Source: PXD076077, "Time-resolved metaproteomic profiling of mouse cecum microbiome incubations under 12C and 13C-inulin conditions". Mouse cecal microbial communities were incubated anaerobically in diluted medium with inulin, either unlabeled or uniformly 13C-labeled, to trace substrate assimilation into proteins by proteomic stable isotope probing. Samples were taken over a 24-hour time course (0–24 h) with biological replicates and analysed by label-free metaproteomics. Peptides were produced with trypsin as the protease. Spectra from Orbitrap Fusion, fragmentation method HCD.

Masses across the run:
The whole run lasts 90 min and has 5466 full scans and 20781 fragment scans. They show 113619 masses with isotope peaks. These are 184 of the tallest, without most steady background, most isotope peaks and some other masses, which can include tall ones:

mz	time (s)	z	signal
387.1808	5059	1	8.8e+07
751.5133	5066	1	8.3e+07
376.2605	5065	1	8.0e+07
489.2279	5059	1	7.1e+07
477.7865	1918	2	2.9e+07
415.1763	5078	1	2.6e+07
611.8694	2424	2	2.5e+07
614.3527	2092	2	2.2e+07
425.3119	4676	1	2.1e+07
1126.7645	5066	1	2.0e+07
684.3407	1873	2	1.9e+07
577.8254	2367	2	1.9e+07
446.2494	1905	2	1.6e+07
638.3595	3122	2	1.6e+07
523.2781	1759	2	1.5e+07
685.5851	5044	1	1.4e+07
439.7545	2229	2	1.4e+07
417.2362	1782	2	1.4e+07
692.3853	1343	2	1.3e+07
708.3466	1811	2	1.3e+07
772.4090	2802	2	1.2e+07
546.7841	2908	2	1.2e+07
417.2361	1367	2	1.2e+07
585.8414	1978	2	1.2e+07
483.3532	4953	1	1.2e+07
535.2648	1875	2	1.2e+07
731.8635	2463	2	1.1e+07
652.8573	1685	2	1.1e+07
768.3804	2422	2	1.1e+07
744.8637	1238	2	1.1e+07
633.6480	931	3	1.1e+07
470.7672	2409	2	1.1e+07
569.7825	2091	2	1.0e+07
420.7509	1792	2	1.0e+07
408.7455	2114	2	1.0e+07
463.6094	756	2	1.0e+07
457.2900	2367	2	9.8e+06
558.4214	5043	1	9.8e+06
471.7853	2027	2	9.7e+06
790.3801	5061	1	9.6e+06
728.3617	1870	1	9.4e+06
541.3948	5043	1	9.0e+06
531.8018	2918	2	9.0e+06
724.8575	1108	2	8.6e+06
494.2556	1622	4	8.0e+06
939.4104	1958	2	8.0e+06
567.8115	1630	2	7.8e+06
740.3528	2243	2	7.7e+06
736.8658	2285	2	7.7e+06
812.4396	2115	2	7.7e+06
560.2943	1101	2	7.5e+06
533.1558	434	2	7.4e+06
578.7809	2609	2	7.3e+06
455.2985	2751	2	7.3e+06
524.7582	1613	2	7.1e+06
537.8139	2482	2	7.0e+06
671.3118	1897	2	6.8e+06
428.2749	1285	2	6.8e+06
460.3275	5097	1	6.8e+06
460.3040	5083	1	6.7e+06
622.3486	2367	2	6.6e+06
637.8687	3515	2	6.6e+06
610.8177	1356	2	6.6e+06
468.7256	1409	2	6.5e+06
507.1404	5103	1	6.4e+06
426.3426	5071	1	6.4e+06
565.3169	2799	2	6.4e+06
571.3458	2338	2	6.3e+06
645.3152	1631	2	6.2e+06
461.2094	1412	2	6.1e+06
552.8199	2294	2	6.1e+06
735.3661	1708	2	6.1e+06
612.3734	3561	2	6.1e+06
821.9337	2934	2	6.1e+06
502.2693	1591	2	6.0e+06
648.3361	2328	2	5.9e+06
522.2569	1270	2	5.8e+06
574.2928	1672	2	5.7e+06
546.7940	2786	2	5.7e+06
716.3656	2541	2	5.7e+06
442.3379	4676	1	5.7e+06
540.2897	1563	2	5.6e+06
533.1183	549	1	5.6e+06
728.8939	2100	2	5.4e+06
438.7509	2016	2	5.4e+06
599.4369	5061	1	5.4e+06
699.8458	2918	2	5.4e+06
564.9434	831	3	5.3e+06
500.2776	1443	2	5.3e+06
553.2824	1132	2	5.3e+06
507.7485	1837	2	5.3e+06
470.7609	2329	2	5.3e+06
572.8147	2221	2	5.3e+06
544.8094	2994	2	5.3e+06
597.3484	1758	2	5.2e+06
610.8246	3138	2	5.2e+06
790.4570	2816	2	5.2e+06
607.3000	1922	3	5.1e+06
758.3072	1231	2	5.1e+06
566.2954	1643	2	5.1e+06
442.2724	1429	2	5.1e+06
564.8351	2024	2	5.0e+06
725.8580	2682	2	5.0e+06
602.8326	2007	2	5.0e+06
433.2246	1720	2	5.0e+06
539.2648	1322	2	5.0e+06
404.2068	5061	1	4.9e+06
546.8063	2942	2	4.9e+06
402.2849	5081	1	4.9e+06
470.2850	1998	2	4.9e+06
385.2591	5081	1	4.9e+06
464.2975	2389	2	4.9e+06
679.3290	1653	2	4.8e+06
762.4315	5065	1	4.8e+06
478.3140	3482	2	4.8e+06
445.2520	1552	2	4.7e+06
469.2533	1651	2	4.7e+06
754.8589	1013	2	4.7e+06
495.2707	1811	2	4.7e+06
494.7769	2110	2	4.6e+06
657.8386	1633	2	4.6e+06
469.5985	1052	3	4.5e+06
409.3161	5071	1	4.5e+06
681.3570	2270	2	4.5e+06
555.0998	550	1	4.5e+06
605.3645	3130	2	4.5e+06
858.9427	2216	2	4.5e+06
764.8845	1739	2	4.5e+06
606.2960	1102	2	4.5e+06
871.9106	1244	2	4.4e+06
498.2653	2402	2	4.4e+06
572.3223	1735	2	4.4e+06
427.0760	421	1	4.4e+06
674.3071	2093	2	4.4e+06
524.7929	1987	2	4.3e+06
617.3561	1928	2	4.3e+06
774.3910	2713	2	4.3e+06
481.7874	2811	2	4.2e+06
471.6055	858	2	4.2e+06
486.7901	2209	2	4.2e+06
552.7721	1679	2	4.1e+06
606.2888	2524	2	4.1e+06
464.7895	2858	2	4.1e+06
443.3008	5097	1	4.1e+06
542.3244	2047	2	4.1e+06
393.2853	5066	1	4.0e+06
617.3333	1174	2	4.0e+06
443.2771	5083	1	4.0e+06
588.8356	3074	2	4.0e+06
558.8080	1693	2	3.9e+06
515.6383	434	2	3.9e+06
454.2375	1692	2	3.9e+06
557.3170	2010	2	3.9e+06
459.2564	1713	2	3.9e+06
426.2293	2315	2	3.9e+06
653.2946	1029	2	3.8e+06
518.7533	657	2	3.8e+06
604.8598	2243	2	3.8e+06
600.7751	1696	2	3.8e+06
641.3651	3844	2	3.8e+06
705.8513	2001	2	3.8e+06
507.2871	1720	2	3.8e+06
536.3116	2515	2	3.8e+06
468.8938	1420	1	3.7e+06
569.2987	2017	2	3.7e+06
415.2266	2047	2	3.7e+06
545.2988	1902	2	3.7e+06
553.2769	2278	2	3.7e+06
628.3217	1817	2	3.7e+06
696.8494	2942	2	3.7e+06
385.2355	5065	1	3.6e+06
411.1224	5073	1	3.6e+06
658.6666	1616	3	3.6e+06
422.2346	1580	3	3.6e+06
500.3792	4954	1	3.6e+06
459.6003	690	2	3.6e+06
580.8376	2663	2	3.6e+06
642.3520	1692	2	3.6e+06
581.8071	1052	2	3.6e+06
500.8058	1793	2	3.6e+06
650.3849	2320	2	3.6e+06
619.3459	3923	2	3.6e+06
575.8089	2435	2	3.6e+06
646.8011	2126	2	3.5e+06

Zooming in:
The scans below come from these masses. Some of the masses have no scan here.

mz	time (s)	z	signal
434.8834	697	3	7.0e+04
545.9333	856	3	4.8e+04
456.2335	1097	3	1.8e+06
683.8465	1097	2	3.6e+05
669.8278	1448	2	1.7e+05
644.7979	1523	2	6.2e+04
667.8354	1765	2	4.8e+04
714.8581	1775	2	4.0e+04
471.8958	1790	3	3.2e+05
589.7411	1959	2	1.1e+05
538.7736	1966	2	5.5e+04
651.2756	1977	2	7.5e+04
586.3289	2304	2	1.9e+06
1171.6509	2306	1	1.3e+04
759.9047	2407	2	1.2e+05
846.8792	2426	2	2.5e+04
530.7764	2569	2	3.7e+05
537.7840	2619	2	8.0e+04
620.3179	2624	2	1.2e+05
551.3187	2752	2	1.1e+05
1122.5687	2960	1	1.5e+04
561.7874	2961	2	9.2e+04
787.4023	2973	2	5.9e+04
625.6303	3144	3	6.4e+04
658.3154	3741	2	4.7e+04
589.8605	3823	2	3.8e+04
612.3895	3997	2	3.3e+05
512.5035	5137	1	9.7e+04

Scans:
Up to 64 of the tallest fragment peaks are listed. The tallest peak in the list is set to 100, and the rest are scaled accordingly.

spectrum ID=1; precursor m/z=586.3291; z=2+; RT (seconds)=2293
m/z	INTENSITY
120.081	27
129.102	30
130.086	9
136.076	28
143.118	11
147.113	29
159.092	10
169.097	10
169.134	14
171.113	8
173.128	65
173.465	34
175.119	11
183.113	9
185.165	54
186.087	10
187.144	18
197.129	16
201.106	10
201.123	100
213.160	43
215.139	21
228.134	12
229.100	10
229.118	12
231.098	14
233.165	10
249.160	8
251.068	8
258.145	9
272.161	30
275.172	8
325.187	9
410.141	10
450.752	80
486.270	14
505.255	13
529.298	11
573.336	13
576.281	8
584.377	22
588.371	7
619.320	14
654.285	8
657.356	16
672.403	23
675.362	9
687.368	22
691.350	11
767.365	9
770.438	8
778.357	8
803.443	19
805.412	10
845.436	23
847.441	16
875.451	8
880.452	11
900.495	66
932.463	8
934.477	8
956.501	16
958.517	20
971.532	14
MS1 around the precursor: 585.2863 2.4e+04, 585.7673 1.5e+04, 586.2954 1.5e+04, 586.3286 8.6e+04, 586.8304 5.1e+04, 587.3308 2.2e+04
Best match: SLAPMVNALQK 99%
Assigned peaks: y1-H2O+ = 129.10, y1-NH3+ = 130.09, y1+ = 147.11, int. AP = 169.10, a2+ = 173.13, b2-H2O+ = 183.11, int. NA = 186.09, int. PM-CO = 201.11, b2+ = 201.12, int. PM = 229.10, y2-NH3+ = 258.15, b3+ = 272.16, y2+ = 275.17, y8++ = 450.75, y9++ = 486.27, y5+ = 573.34, y6+ = 672.40, y7+ = 803.44, b9-NH3+ = 880.45, y8+ = 900.50, y9+ = 971.53

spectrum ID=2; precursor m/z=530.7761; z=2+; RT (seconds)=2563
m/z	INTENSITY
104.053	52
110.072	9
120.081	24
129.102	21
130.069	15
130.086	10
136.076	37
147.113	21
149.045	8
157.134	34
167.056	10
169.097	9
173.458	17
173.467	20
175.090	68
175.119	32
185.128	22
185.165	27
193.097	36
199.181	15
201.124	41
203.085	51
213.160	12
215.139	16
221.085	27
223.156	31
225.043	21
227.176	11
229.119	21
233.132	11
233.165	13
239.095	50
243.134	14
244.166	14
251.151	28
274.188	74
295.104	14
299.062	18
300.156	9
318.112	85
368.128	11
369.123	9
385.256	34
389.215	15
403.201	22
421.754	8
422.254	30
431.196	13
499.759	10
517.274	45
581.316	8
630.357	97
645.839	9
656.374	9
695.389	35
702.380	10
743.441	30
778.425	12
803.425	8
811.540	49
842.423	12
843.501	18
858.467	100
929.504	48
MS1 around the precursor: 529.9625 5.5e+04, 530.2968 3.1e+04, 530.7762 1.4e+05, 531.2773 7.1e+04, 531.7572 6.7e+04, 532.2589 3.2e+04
Best match: MADILQDVR 99%
Assigned peaks: imm M = 104.05, a2+ = 175.09, y1+ = 175.12, int. IL-CO = 199.18, int. DI-CO = 201.12, b2+ = 203.09, int. IL = 227.18, int. DI = 229.12, y2+ = 274.19, int. ADI = 300.16, b3+ = 318.11, y3+ = 389.22, a4+ = 403.20, b4+ = 431.20, y4+ = 517.27, y5+ = 630.36, y6+ = 743.44, y7+ = 858.47, y8+ = 929.50

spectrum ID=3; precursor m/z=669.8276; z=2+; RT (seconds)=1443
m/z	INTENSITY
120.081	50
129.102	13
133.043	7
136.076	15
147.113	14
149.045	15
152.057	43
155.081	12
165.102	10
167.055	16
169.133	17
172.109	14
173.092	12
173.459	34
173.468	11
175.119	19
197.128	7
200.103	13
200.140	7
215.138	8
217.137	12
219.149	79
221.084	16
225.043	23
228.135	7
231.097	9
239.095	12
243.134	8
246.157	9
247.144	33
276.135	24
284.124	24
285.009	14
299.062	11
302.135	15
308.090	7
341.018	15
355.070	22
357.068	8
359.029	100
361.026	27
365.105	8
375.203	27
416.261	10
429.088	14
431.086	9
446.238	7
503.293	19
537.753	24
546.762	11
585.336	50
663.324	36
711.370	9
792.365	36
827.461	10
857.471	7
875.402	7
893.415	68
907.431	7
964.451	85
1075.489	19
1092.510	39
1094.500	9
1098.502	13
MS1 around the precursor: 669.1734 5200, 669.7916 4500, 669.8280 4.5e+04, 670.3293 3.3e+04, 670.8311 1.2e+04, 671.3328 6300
Best match: VFQATEC[+57.0215]SGLAR 99%
Assigned peaks: imm F = 120.08, imm C(cam) = 133.04, int. AT-H2O = 155.08, int. QA-CO = 172.11, int. AT = 173.09, y1+ = 175.12, int. QA = 200.10, a2+ = 219.15, int. TE = 231.10, y2+ = 246.16, b2+ = 247.14, int. FQ = 276.14, int. ATE-H2O = 284.12, int. ATE = 302.14, b3+ = 375.20, y4+ = 416.26, b4+ = 446.24, y5+ = 503.29, y10-H2O++ = 537.75, y10++ = 546.76, y6+ = 663.32, y7+ = 792.37, y8-H2O+ = 875.40, y8+ = 893.42, y9+ = 964.45, b10-H2O+ = 1075.49, y10+ = 1092.51

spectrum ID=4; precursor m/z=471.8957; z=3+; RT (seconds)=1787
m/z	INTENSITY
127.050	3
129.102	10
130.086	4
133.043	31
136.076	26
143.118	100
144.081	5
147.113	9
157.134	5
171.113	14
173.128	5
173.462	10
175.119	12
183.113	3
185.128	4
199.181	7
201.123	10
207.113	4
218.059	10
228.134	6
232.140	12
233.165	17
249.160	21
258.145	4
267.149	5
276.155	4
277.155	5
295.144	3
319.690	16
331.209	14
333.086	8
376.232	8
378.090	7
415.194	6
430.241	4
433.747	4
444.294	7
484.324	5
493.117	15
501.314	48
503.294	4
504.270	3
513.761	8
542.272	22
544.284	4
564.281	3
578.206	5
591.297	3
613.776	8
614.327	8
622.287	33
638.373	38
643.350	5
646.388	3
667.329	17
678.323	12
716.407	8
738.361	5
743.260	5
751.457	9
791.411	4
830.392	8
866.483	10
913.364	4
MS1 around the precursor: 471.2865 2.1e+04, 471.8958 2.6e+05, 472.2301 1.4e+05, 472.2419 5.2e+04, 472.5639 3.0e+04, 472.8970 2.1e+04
Best match: no peptide assigned

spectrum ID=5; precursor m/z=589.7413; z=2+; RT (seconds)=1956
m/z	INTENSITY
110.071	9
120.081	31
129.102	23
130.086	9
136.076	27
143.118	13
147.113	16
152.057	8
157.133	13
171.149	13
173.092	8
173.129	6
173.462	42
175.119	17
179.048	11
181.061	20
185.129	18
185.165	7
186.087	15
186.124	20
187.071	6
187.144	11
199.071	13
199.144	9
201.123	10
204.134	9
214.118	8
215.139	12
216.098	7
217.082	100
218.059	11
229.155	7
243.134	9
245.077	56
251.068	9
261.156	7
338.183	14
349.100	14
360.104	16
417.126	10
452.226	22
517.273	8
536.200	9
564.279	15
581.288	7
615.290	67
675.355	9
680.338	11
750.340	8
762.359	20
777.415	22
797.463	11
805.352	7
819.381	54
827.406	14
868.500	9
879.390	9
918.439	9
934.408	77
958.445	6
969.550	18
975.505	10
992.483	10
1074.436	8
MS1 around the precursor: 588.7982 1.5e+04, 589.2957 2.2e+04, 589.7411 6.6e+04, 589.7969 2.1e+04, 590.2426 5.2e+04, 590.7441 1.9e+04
Best match: DEDGFYNYR 99%
Assigned peaks: imm F = 120.08, imm Y = 136.08, y1+ = 175.12, a2+ = 217.08, b2+ = 245.08, y2+ = 338.18, b3+ = 360.10, b4+ = 417.13, y3+ = 452.23, y4+ = 615.29, y5+ = 762.36, y6+ = 819.38, y7+ = 934.41
Probable co-eluting peptide: C[+57.0215]GMFYVNER (2+), giving b2+ = 218.06, b3+ = 349.10, y4+ = 517.27, y5+ = 680.34, y6+ = 827.41, y7+ = 958.45

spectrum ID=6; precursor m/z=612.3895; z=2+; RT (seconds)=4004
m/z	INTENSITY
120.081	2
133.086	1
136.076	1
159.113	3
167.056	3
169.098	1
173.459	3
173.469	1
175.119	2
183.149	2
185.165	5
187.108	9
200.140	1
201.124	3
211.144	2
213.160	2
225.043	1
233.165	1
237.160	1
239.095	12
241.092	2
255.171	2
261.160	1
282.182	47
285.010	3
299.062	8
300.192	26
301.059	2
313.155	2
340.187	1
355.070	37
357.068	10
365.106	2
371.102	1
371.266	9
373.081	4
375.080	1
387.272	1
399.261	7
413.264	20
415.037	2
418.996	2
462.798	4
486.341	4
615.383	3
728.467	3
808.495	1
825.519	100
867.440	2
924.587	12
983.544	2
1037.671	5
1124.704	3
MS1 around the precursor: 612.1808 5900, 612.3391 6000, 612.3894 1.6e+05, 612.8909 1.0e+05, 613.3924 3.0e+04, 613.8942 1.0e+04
Best match: VSIVPLEVIVR 99%
Assigned peaks: a2+ = 159.11, b2-H2O+ = 169.10, y1+ = 175.12, int. PL-CO = 183.15, int. IV-CO = 185.17, b2+ = 187.11, int. SI = 201.12, int. PL = 211.14, int. IV = 213.16, b3-H2O+ = 282.18, b3+ = 300.19, int. PLE = 340.19, a4+ = 371.27, y3+ = 387.27, b4+ = 399.26, y7++ = 413.26, y8++ = 462.80, y4+ = 486.34, y5+ = 615.38, y6+ = 728.47, y7-NH3+ = 808.50, y7+ = 825.52, y8+ = 924.59, y9+ = 1037.67, y10+ = 1124.70

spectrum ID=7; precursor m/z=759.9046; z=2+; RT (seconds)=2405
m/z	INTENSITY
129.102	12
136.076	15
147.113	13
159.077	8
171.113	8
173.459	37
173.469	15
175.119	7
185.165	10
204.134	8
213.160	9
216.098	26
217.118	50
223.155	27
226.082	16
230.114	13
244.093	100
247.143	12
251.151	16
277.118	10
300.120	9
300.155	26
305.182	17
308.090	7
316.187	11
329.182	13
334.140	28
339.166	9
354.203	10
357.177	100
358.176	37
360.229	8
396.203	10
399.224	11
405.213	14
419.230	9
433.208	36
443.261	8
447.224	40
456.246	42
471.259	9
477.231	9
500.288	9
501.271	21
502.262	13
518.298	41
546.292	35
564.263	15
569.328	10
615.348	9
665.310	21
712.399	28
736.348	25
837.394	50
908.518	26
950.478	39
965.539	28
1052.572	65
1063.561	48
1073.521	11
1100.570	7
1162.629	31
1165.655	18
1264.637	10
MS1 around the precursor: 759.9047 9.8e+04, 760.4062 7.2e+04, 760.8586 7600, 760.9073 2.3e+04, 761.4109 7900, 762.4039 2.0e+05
Best match: NEIVILTATSGDTGK 99%
Assigned peaks: y1-H2O+ = 129.10, y1+ = 147.11, int. TG = 159.08, int. IV-CO = 185.17, y2+ = 204.13, int. IV = 213.16, a2+ = 216.10, b2-H2O+ = 226.08, b2+ = 244.09, y3+ = 305.18, a3+ = 329.18, b3-H2O+ = 339.17, b3+ = 357.18, b4+ = 456.25, y5+ = 477.23, y6+ = 564.26, b5+ = 569.33, y7+ = 665.31, y8+ = 736.35, y9+ = 837.39, y10+ = 950.48, y11+ = 1063.56, y12+ = 1162.63
Probable co-eluting peptide: SPDFTNENPLETR (2+), giving y1+ = 175.12, b3+ = 300.12, y4+ = 518.30, y5+ = 615.35, y9+ = 1073.52

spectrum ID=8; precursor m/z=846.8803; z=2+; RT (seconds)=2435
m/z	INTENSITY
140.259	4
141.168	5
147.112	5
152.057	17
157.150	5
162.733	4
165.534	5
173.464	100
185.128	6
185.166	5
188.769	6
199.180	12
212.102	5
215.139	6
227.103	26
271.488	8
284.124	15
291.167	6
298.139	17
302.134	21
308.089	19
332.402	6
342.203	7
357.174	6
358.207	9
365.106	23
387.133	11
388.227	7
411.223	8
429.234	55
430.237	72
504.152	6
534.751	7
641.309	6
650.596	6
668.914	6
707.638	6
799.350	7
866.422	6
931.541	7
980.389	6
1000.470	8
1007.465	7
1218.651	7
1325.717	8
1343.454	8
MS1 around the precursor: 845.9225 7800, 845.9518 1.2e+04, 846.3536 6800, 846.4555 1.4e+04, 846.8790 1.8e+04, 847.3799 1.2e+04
Best match: unidentified

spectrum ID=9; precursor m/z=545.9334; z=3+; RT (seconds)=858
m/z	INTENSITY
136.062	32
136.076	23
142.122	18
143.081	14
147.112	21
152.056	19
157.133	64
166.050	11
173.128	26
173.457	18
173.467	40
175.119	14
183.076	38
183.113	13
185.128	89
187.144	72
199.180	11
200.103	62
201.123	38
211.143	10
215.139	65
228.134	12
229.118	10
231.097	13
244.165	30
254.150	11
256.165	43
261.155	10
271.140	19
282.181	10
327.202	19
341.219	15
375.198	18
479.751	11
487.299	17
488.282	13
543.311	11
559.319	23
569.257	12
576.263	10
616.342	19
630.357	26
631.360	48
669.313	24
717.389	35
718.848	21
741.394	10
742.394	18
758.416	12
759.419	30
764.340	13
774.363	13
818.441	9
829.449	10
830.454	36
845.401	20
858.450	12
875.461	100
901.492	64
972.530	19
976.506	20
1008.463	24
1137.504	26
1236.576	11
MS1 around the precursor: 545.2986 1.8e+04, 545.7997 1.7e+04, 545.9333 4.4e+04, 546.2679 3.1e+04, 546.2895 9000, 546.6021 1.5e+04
Best match: AQVTVEYDDENKPK 99%
Assigned peaks: imm Y = 136.08, y1+ = 147.11, b2-NH3+ = 183.08, b2+ = 200.10, y2+ = 244.17, y9++ = 569.26, y11++ = 669.31, y12++ = 718.85, b7-NH3+ = 774.36, y7+ = 845.40, y8+ = 1008.46, y9+ = 1137.50, y10+ = 1236.58
Probable co-eluting peptide: LTGTTEAQLR (2+), giving y1+ = 175.12, b2+ = 215.14, y4+ = 487.30, y5+ = 616.34, y6+ = 717.39, y7+ = 818.44, y8+ = 875.46, y9+ = 976.51

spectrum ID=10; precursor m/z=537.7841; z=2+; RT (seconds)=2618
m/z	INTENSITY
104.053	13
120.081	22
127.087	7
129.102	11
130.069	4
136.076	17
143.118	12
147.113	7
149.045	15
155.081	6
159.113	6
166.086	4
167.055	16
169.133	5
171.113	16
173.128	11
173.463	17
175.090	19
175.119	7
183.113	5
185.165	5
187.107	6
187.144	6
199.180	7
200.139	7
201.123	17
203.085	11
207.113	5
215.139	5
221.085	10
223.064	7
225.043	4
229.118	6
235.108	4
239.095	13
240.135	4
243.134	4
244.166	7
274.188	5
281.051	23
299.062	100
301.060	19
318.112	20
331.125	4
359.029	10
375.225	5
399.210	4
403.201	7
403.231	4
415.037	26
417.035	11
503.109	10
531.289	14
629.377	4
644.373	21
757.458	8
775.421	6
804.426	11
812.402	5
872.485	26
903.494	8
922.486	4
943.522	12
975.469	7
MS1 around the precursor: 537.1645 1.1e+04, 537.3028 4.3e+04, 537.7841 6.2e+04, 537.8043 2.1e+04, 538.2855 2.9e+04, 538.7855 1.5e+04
Best match: no peptide assigned

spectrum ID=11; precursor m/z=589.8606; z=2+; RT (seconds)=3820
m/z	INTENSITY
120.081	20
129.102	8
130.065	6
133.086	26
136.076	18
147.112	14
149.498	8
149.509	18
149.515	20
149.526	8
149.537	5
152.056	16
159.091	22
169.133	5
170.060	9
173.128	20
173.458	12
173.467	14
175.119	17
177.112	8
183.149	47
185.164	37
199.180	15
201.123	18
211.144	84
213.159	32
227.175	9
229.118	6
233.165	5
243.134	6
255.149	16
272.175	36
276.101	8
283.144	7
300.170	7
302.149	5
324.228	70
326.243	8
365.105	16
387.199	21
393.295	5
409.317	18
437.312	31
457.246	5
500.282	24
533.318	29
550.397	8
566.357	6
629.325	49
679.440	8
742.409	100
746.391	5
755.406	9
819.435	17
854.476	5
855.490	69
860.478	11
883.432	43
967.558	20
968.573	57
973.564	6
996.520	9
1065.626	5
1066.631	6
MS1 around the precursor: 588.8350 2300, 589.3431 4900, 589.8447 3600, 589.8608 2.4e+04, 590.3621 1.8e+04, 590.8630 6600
Best match: LPLLIEIPDR 98%
Assigned peaks: y1+ = 175.12, a2+ = 183.15, int. LL-CO = 199.18, b2+ = 211.14, int. LL = 227.18, int. IE = 243.13, b3+ = 324.23, y3+ = 387.20, a4+ = 409.32, b4+ = 437.31, y4+ = 500.28, y9++ = 533.32, b5+ = 550.40, int. PLLIE = 566.36, y5+ = 629.33, b6+ = 679.44, y6+ = 742.41, y7+ = 855.49, y8+ = 968.57, y9+ = 1065.63, y9+ M+1 = 1066.63

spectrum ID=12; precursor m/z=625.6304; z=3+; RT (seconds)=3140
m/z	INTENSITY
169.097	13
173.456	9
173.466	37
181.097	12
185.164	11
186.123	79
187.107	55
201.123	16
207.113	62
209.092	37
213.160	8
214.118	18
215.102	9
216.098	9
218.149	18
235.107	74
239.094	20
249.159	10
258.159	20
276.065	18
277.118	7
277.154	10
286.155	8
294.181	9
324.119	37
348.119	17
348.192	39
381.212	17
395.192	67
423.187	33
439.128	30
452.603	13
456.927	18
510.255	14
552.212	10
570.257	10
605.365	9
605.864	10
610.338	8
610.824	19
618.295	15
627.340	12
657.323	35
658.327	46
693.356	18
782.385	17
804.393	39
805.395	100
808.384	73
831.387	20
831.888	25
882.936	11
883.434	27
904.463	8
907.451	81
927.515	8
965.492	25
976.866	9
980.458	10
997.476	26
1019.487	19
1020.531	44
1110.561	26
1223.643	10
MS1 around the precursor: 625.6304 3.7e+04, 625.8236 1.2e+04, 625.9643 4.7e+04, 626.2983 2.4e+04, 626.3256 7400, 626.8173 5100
Best match: NVDC[+57.0215]YIINTGDFMGKK 90%
Assigned peaks: a2+ = 186.12, b2+ = 214.12, y5+ = 610.34, y7+ = 782.39, y14++ = 831.39, y14++ M+1 = 831.89, y8+ = 883.43, y9-NH3+ = 980.46, y9+ = 997.48, y10+ = 1110.56, y11+ = 1223.64

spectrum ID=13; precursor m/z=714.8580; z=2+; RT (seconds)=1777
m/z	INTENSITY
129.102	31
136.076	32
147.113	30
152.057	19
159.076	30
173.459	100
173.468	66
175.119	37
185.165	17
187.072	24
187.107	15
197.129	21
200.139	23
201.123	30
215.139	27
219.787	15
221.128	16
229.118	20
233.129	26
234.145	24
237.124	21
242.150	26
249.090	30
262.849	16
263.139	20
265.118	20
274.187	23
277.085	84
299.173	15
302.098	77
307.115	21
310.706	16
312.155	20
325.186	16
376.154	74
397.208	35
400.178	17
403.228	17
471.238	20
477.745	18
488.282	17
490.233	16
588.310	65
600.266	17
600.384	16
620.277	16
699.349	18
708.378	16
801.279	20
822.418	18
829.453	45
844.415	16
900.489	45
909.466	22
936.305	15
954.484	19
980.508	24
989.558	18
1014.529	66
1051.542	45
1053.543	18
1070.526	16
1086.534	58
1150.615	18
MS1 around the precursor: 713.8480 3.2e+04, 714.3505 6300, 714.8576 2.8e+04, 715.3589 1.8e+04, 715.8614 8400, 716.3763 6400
Best match: GEDLNALQGQEVR 99%
Assigned peaks: a2+ = 159.08, y1+ = 175.12, b2+ = 187.07, y2+ = 274.19, int. LNA = 299.17, b3+ = 302.10, y3+ = 403.23, y5+ = 588.31, b6+ = 600.27, y6-NH3+ = 699.35, y7+ = 829.45, y8+ = 900.49, y9+ = 1014.53

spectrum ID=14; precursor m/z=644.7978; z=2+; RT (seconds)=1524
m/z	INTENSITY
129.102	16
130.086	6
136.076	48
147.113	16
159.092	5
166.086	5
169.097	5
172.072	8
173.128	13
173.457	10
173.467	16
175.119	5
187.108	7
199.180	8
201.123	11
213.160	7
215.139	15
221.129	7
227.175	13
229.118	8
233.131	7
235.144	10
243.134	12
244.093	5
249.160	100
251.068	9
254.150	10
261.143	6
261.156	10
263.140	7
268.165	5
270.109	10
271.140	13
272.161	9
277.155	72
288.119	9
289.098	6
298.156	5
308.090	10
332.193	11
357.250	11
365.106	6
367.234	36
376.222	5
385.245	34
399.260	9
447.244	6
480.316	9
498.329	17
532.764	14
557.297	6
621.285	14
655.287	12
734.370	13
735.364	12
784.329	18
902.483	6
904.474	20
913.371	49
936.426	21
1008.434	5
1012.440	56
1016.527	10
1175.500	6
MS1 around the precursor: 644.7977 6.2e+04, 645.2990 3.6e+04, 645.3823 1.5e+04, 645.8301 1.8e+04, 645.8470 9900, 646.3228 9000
Best match: LYVEEC[+57.0215]YANK 99%
Assigned peaks: y1-H2O+ = 129.10, y1-NH3+ = 130.09, imm Y = 136.08, y1+ = 147.11, int. VE-CO = 201.12, int. VE = 229.12, int. YV-CO = 235.14, a2+ = 249.16, y2+ = 261.16, int. YV = 263.14, b2+ = 277.16, y3+ = 332.19, b3+ = 376.22, y5+ = 655.29, y6+ = 784.33, y7+ = 913.37, y8+ = 1012.44, y9+ = 1175.50

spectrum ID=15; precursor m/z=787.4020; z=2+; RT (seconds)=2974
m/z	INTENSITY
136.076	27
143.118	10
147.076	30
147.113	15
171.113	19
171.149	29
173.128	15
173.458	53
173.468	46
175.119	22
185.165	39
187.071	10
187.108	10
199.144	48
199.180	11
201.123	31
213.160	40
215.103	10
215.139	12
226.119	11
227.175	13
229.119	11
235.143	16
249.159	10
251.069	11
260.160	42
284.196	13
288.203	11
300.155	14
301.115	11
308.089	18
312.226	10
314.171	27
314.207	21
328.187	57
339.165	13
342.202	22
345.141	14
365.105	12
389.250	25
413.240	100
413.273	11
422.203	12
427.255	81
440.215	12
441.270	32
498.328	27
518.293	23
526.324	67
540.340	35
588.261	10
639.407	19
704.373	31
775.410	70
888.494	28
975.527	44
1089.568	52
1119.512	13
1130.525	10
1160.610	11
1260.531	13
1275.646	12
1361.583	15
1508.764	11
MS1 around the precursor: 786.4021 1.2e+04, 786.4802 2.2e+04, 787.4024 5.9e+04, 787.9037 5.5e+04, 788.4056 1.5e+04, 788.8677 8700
Best match: IGENANSIAWETIR 99%
Assigned peaks: a2+ = 143.12, b2+ = 171.11, y1+ = 175.12, y2+ = 288.20, b3+ = 300.16, int. GEN = 301.12, y3+ = 389.25, y4+ = 518.29, y5+ = 704.37, y6+ = 775.41, y7+ = 888.49, y8+ = 975.53, y9+ = 1089.57, y10+ = 1160.61

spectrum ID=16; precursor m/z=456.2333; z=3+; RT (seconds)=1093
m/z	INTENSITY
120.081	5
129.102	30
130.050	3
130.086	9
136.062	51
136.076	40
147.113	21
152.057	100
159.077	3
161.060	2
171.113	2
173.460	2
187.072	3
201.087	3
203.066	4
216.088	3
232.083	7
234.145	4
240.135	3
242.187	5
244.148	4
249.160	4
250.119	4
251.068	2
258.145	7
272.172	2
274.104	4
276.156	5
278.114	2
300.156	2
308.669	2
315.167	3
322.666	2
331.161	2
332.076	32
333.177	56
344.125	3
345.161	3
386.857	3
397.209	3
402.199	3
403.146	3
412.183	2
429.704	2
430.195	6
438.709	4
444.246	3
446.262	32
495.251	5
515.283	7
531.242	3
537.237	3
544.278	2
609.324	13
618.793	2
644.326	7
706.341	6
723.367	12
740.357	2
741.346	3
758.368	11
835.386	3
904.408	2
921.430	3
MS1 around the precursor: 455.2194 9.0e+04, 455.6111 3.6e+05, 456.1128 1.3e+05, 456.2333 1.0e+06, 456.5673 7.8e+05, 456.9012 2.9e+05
Best match: LKSDAENYLGEK 99%
Assigned peaks: y1-H2O+ = 129.10, y1-NH3+ = 130.09, imm Y = 136.08, y1+ = 147.11, int. DA-CO = 159.08, int. LG = 171.11, int. DA = 187.07, int. AE = 201.09, int. SD = 203.07, b2+ = 242.19, int. NY-CO = 250.12, b5++ = 258.15, int. SDA = 274.10, y2+ = 276.16, int. NY = 278.11, int. LGE = 300.16, y3-H2O+ = 315.17, b6++ = 322.67, int. KSD = 331.16, y3+ = 333.18, int. KSDA = 402.20, int. SDAE = 403.15, b4+ = 444.25, y4+ = 446.26, b5+ = 515.28, y5+ = 609.32, y11-NH3++ = 618.79, b6+ = 644.33, y6-NH3+ = 706.34, y6+ = 723.37, b7-H2O+ = 740.36, b7-NH3+ = 741.35, b7+ = 758.37, y7-NH3+ = 835.39, b8-NH3+ = 904.41, b8+ = 921.43

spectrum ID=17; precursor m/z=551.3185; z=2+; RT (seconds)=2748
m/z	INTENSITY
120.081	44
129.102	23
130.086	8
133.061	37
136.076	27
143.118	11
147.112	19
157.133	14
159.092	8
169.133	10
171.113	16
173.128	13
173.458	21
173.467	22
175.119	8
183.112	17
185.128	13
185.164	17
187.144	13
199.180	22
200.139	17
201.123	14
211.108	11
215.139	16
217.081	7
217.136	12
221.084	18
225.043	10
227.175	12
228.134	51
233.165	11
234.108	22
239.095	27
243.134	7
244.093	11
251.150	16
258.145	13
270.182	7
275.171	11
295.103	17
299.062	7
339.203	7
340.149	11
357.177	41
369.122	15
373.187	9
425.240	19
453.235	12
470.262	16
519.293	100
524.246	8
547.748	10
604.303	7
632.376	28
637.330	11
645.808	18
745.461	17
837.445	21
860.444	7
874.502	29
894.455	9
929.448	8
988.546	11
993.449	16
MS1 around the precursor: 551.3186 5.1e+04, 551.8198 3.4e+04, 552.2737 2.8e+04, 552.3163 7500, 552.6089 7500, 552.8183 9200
Best match: LNELIPFQK 99%
Assigned peaks: imm F = 120.08, y1-H2O+ = 129.10, y1-NH3+ = 130.09, y1+ = 147.11, a2+ = 200.14, b2-NH3+ = 211.11, b2+ = 228.13, y2-NH3+ = 258.15, y2+ = 275.17, b3-NH3+ = 340.15, b3+ = 357.18, int. PFQ = 373.19, b4-NH3+ = 453.24, b4+ = 470.26, y4+ = 519.29, y5+ = 632.38, y6+ = 745.46, y7+ = 874.50, y8+ = 988.55

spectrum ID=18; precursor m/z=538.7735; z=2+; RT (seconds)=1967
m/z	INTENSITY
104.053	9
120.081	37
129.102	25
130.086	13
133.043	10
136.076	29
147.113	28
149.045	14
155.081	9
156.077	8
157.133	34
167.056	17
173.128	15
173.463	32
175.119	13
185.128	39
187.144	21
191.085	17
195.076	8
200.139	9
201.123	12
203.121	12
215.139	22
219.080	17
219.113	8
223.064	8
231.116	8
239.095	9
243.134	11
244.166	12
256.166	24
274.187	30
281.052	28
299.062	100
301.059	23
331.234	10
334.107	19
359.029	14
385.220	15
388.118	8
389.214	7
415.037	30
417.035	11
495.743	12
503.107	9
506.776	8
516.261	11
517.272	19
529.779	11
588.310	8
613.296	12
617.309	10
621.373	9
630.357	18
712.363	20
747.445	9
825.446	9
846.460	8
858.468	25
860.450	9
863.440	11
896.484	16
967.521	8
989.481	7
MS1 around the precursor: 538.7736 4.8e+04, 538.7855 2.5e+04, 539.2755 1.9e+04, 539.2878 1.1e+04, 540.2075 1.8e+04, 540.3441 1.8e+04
Compared with scan 2, this peptide measures about 15.99 Da heavier. Recurring here: scan 2's y1+, y2+, y3+, y4+, y5+ and y7+. Shifted by that mass: scan 2's b2+ to 219.08, b3+ to 334.11.
Best match: M[+15.9949]ADILQDVR 99%
Assigned peaks: imm M = 104.05, b2-CH4SO+ = 155.08, y1+ = 175.12, a2+ = 191.09, b2+ = 219.08, y2+ = 274.19, b3+ = 334.11, y3+ = 389.21, prec-CH4SO++ = 506.78, y4+ = 517.27, y5+ = 630.36, y7+ = 858.47

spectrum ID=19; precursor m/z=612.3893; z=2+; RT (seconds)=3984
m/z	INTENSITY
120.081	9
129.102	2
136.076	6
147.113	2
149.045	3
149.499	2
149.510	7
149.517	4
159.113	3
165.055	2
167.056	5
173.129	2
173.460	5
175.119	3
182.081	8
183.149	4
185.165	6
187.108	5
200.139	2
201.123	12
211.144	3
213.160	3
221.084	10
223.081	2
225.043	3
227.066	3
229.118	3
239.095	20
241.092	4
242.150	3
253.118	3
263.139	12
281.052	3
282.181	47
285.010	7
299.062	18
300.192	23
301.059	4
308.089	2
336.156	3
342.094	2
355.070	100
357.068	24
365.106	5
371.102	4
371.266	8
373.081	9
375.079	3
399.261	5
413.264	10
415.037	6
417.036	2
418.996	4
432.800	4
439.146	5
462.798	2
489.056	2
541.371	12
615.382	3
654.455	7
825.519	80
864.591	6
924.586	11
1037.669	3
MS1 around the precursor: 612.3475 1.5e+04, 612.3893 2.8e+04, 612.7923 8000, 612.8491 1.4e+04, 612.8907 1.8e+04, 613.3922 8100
Same precursor as scan 6 and at about the same time. The peaks in common include scan 6's b4+, y1+, y5+, y7+, y7++, y8+, y8++ and y9+.
Best match: VSIVPLEVIVR 99%
Assigned peaks: a2+ = 159.11, y1+ = 175.12, b2+ = 187.11, b3-H2O+ = 282.18, b3+ = 300.19, a4+ = 371.27, b4+ = 399.26, y7++ = 413.26, y8++ = 462.80, y5+ = 615.38, y7+ = 825.52, y8+ = 924.59, y9+ = 1037.67

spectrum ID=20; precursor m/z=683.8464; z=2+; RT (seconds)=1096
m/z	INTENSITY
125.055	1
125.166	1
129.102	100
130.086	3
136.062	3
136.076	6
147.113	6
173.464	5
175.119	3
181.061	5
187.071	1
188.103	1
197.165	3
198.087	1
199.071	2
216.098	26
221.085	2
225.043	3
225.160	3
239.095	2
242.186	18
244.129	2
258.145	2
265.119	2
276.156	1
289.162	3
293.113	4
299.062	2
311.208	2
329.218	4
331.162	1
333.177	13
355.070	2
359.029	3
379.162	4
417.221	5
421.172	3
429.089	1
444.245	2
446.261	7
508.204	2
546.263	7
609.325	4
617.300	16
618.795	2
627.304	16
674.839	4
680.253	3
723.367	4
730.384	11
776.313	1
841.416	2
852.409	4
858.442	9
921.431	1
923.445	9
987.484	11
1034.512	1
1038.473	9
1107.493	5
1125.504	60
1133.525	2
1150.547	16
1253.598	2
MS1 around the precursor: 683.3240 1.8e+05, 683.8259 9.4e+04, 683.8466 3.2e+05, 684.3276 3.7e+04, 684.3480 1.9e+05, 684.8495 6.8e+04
The same neutral mass as scan 16, at another charge and at about the same time. Shared peaks include that scan's b4+, b8+, y1+, y2+, y3+, y4+, y5+ and y6+.
Best match: LKSDAENYLGEK 99%
Assigned peaks: y1-H2O+ = 129.10, y1-NH3+ = 130.09, imm Y = 136.08, y1+ = 147.11, int. DA = 187.07, b2-NH3+ = 225.16, b2+ = 242.19, y2-H2O+ = 258.15, y2+ = 276.16, b3-H2O+ = 311.21, b3+ = 329.22, int. KSD = 331.16, y3+ = 333.18, b4+ = 444.25, y4+ = 446.26, y5+ = 609.33, y11-NH3++ = 618.80, y11++ = 627.30, prec-H2O++ = 674.84, y6+ = 723.37, y7+ = 852.41, b8+ = 921.43, y8+ = 923.45, b9+ = 1034.51, y9+ = 1038.47, y10-H2O+ = 1107.49, y10+ = 1125.50, y11+ = 1253.60

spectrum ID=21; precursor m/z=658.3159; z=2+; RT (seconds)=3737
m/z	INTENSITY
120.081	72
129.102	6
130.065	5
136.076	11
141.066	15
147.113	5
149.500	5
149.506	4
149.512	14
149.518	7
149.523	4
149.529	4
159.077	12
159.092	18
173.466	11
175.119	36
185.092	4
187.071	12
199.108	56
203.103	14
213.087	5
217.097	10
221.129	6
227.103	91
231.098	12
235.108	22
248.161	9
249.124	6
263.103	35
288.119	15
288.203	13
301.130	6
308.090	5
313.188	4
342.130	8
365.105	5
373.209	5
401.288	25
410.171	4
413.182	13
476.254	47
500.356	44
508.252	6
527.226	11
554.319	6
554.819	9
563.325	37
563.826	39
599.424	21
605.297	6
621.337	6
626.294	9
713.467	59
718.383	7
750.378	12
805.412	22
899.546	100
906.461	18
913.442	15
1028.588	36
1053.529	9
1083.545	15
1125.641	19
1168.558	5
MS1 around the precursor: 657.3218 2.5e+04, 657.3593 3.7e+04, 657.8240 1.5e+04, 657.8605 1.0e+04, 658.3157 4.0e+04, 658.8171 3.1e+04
Best match: FDFTSLEPMTK 99%
Assigned peaks: imm F = 120.08, y1-H2O+ = 129.10, y1+ = 147.11, a2+ = 235.11, y2+ = 248.16, b2+ = 263.10, b3+ = 410.17, y4+ = 476.25, y5+ = 605.30, y6+ = 718.38, y7+ = 805.41, y8+ = 906.46, y9+ = 1053.53, y10+ = 1168.56

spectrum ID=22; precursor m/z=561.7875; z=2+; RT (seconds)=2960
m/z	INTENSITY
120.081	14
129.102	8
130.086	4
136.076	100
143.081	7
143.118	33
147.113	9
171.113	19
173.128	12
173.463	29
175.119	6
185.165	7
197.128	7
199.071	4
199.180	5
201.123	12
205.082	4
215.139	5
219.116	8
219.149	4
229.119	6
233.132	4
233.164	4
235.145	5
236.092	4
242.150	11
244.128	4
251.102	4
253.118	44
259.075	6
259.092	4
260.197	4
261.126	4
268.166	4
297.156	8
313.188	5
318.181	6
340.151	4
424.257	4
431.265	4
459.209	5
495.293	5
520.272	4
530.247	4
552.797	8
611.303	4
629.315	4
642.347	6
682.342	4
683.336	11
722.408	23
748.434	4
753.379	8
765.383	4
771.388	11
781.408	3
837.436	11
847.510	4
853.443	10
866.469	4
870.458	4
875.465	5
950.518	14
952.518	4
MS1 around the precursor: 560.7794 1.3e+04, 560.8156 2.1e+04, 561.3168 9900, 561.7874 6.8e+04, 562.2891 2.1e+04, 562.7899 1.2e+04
Best match: AAVASIEEVYA 99%
Assigned peaks: imm Y = 136.08, b2+ = 143.08, b3+ = 242.15, y2+ = 253.12, b4+ = 313.19, int. SIEE = 459.21, b6-H2O+ = 495.29, b7+ = 642.35, b8-H2O+ = 753.38, b8+ = 771.39, b9+ = 870.46

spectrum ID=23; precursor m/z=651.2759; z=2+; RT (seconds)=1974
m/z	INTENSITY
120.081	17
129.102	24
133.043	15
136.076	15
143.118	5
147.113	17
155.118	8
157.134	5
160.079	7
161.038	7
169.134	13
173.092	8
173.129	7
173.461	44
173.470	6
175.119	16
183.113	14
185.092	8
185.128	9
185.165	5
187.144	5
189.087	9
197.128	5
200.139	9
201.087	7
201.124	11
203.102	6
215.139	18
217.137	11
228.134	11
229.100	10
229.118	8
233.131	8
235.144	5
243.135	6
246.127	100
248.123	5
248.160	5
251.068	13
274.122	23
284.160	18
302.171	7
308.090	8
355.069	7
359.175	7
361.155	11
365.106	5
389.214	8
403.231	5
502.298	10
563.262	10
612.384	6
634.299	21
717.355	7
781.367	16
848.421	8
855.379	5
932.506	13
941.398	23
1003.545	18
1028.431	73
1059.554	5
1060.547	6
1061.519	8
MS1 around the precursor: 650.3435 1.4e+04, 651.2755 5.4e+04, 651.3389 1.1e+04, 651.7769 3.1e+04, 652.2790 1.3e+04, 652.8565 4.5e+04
Best match: C[+57.0215]LSC[+57.0215]FAC[+57.0215]VER 99%
Assigned peaks: imm F = 120.08, a1+ = 133.04, y1+ = 175.12, a2+ = 246.13, b2+ = 274.12, b3+ = 361.16, y3+ = 403.23, y4+ = 563.26, y5+ = 634.30, y6+ = 781.37, y7+ = 941.40, y8+ = 1028.43

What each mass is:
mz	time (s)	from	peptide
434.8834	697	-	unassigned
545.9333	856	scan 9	AQVTVEYDDENKPK
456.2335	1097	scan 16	LKSDAENYLGEK
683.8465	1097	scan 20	LKSDAENYLGEK
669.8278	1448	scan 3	VFQATEC[+57.0215]SGLAR
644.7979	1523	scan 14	LYVEEC[+57.0215]YANK
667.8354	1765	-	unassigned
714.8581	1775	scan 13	GEDLNALQGQEVR
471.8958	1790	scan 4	unassigned
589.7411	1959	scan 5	DEDGFYNYR
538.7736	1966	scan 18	M[+15.9949]ADILQDVR
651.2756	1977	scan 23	C[+57.0215]LSC[+57.0215]FAC[+57.0215]VER
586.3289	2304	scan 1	SLAPMVNALQK
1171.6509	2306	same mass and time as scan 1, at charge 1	SLAPMVNALQK
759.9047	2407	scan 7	NEIVILTATSGDTGK
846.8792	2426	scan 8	unassigned
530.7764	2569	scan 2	MADILQDVR
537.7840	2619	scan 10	unassigned
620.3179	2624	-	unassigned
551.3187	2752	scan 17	LNELIPFQK
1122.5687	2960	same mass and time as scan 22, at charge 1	AAVASIEEVYA
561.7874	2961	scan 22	AAVASIEEVYA
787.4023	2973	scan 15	IGENANSIAWETIR
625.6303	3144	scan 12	NVDC[+57.0215]YIINTGDFMGKK
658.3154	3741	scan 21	FDFTSLEPMTK
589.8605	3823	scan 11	LPLLIEIPDR
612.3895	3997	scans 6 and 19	VSIVPLEVIVR
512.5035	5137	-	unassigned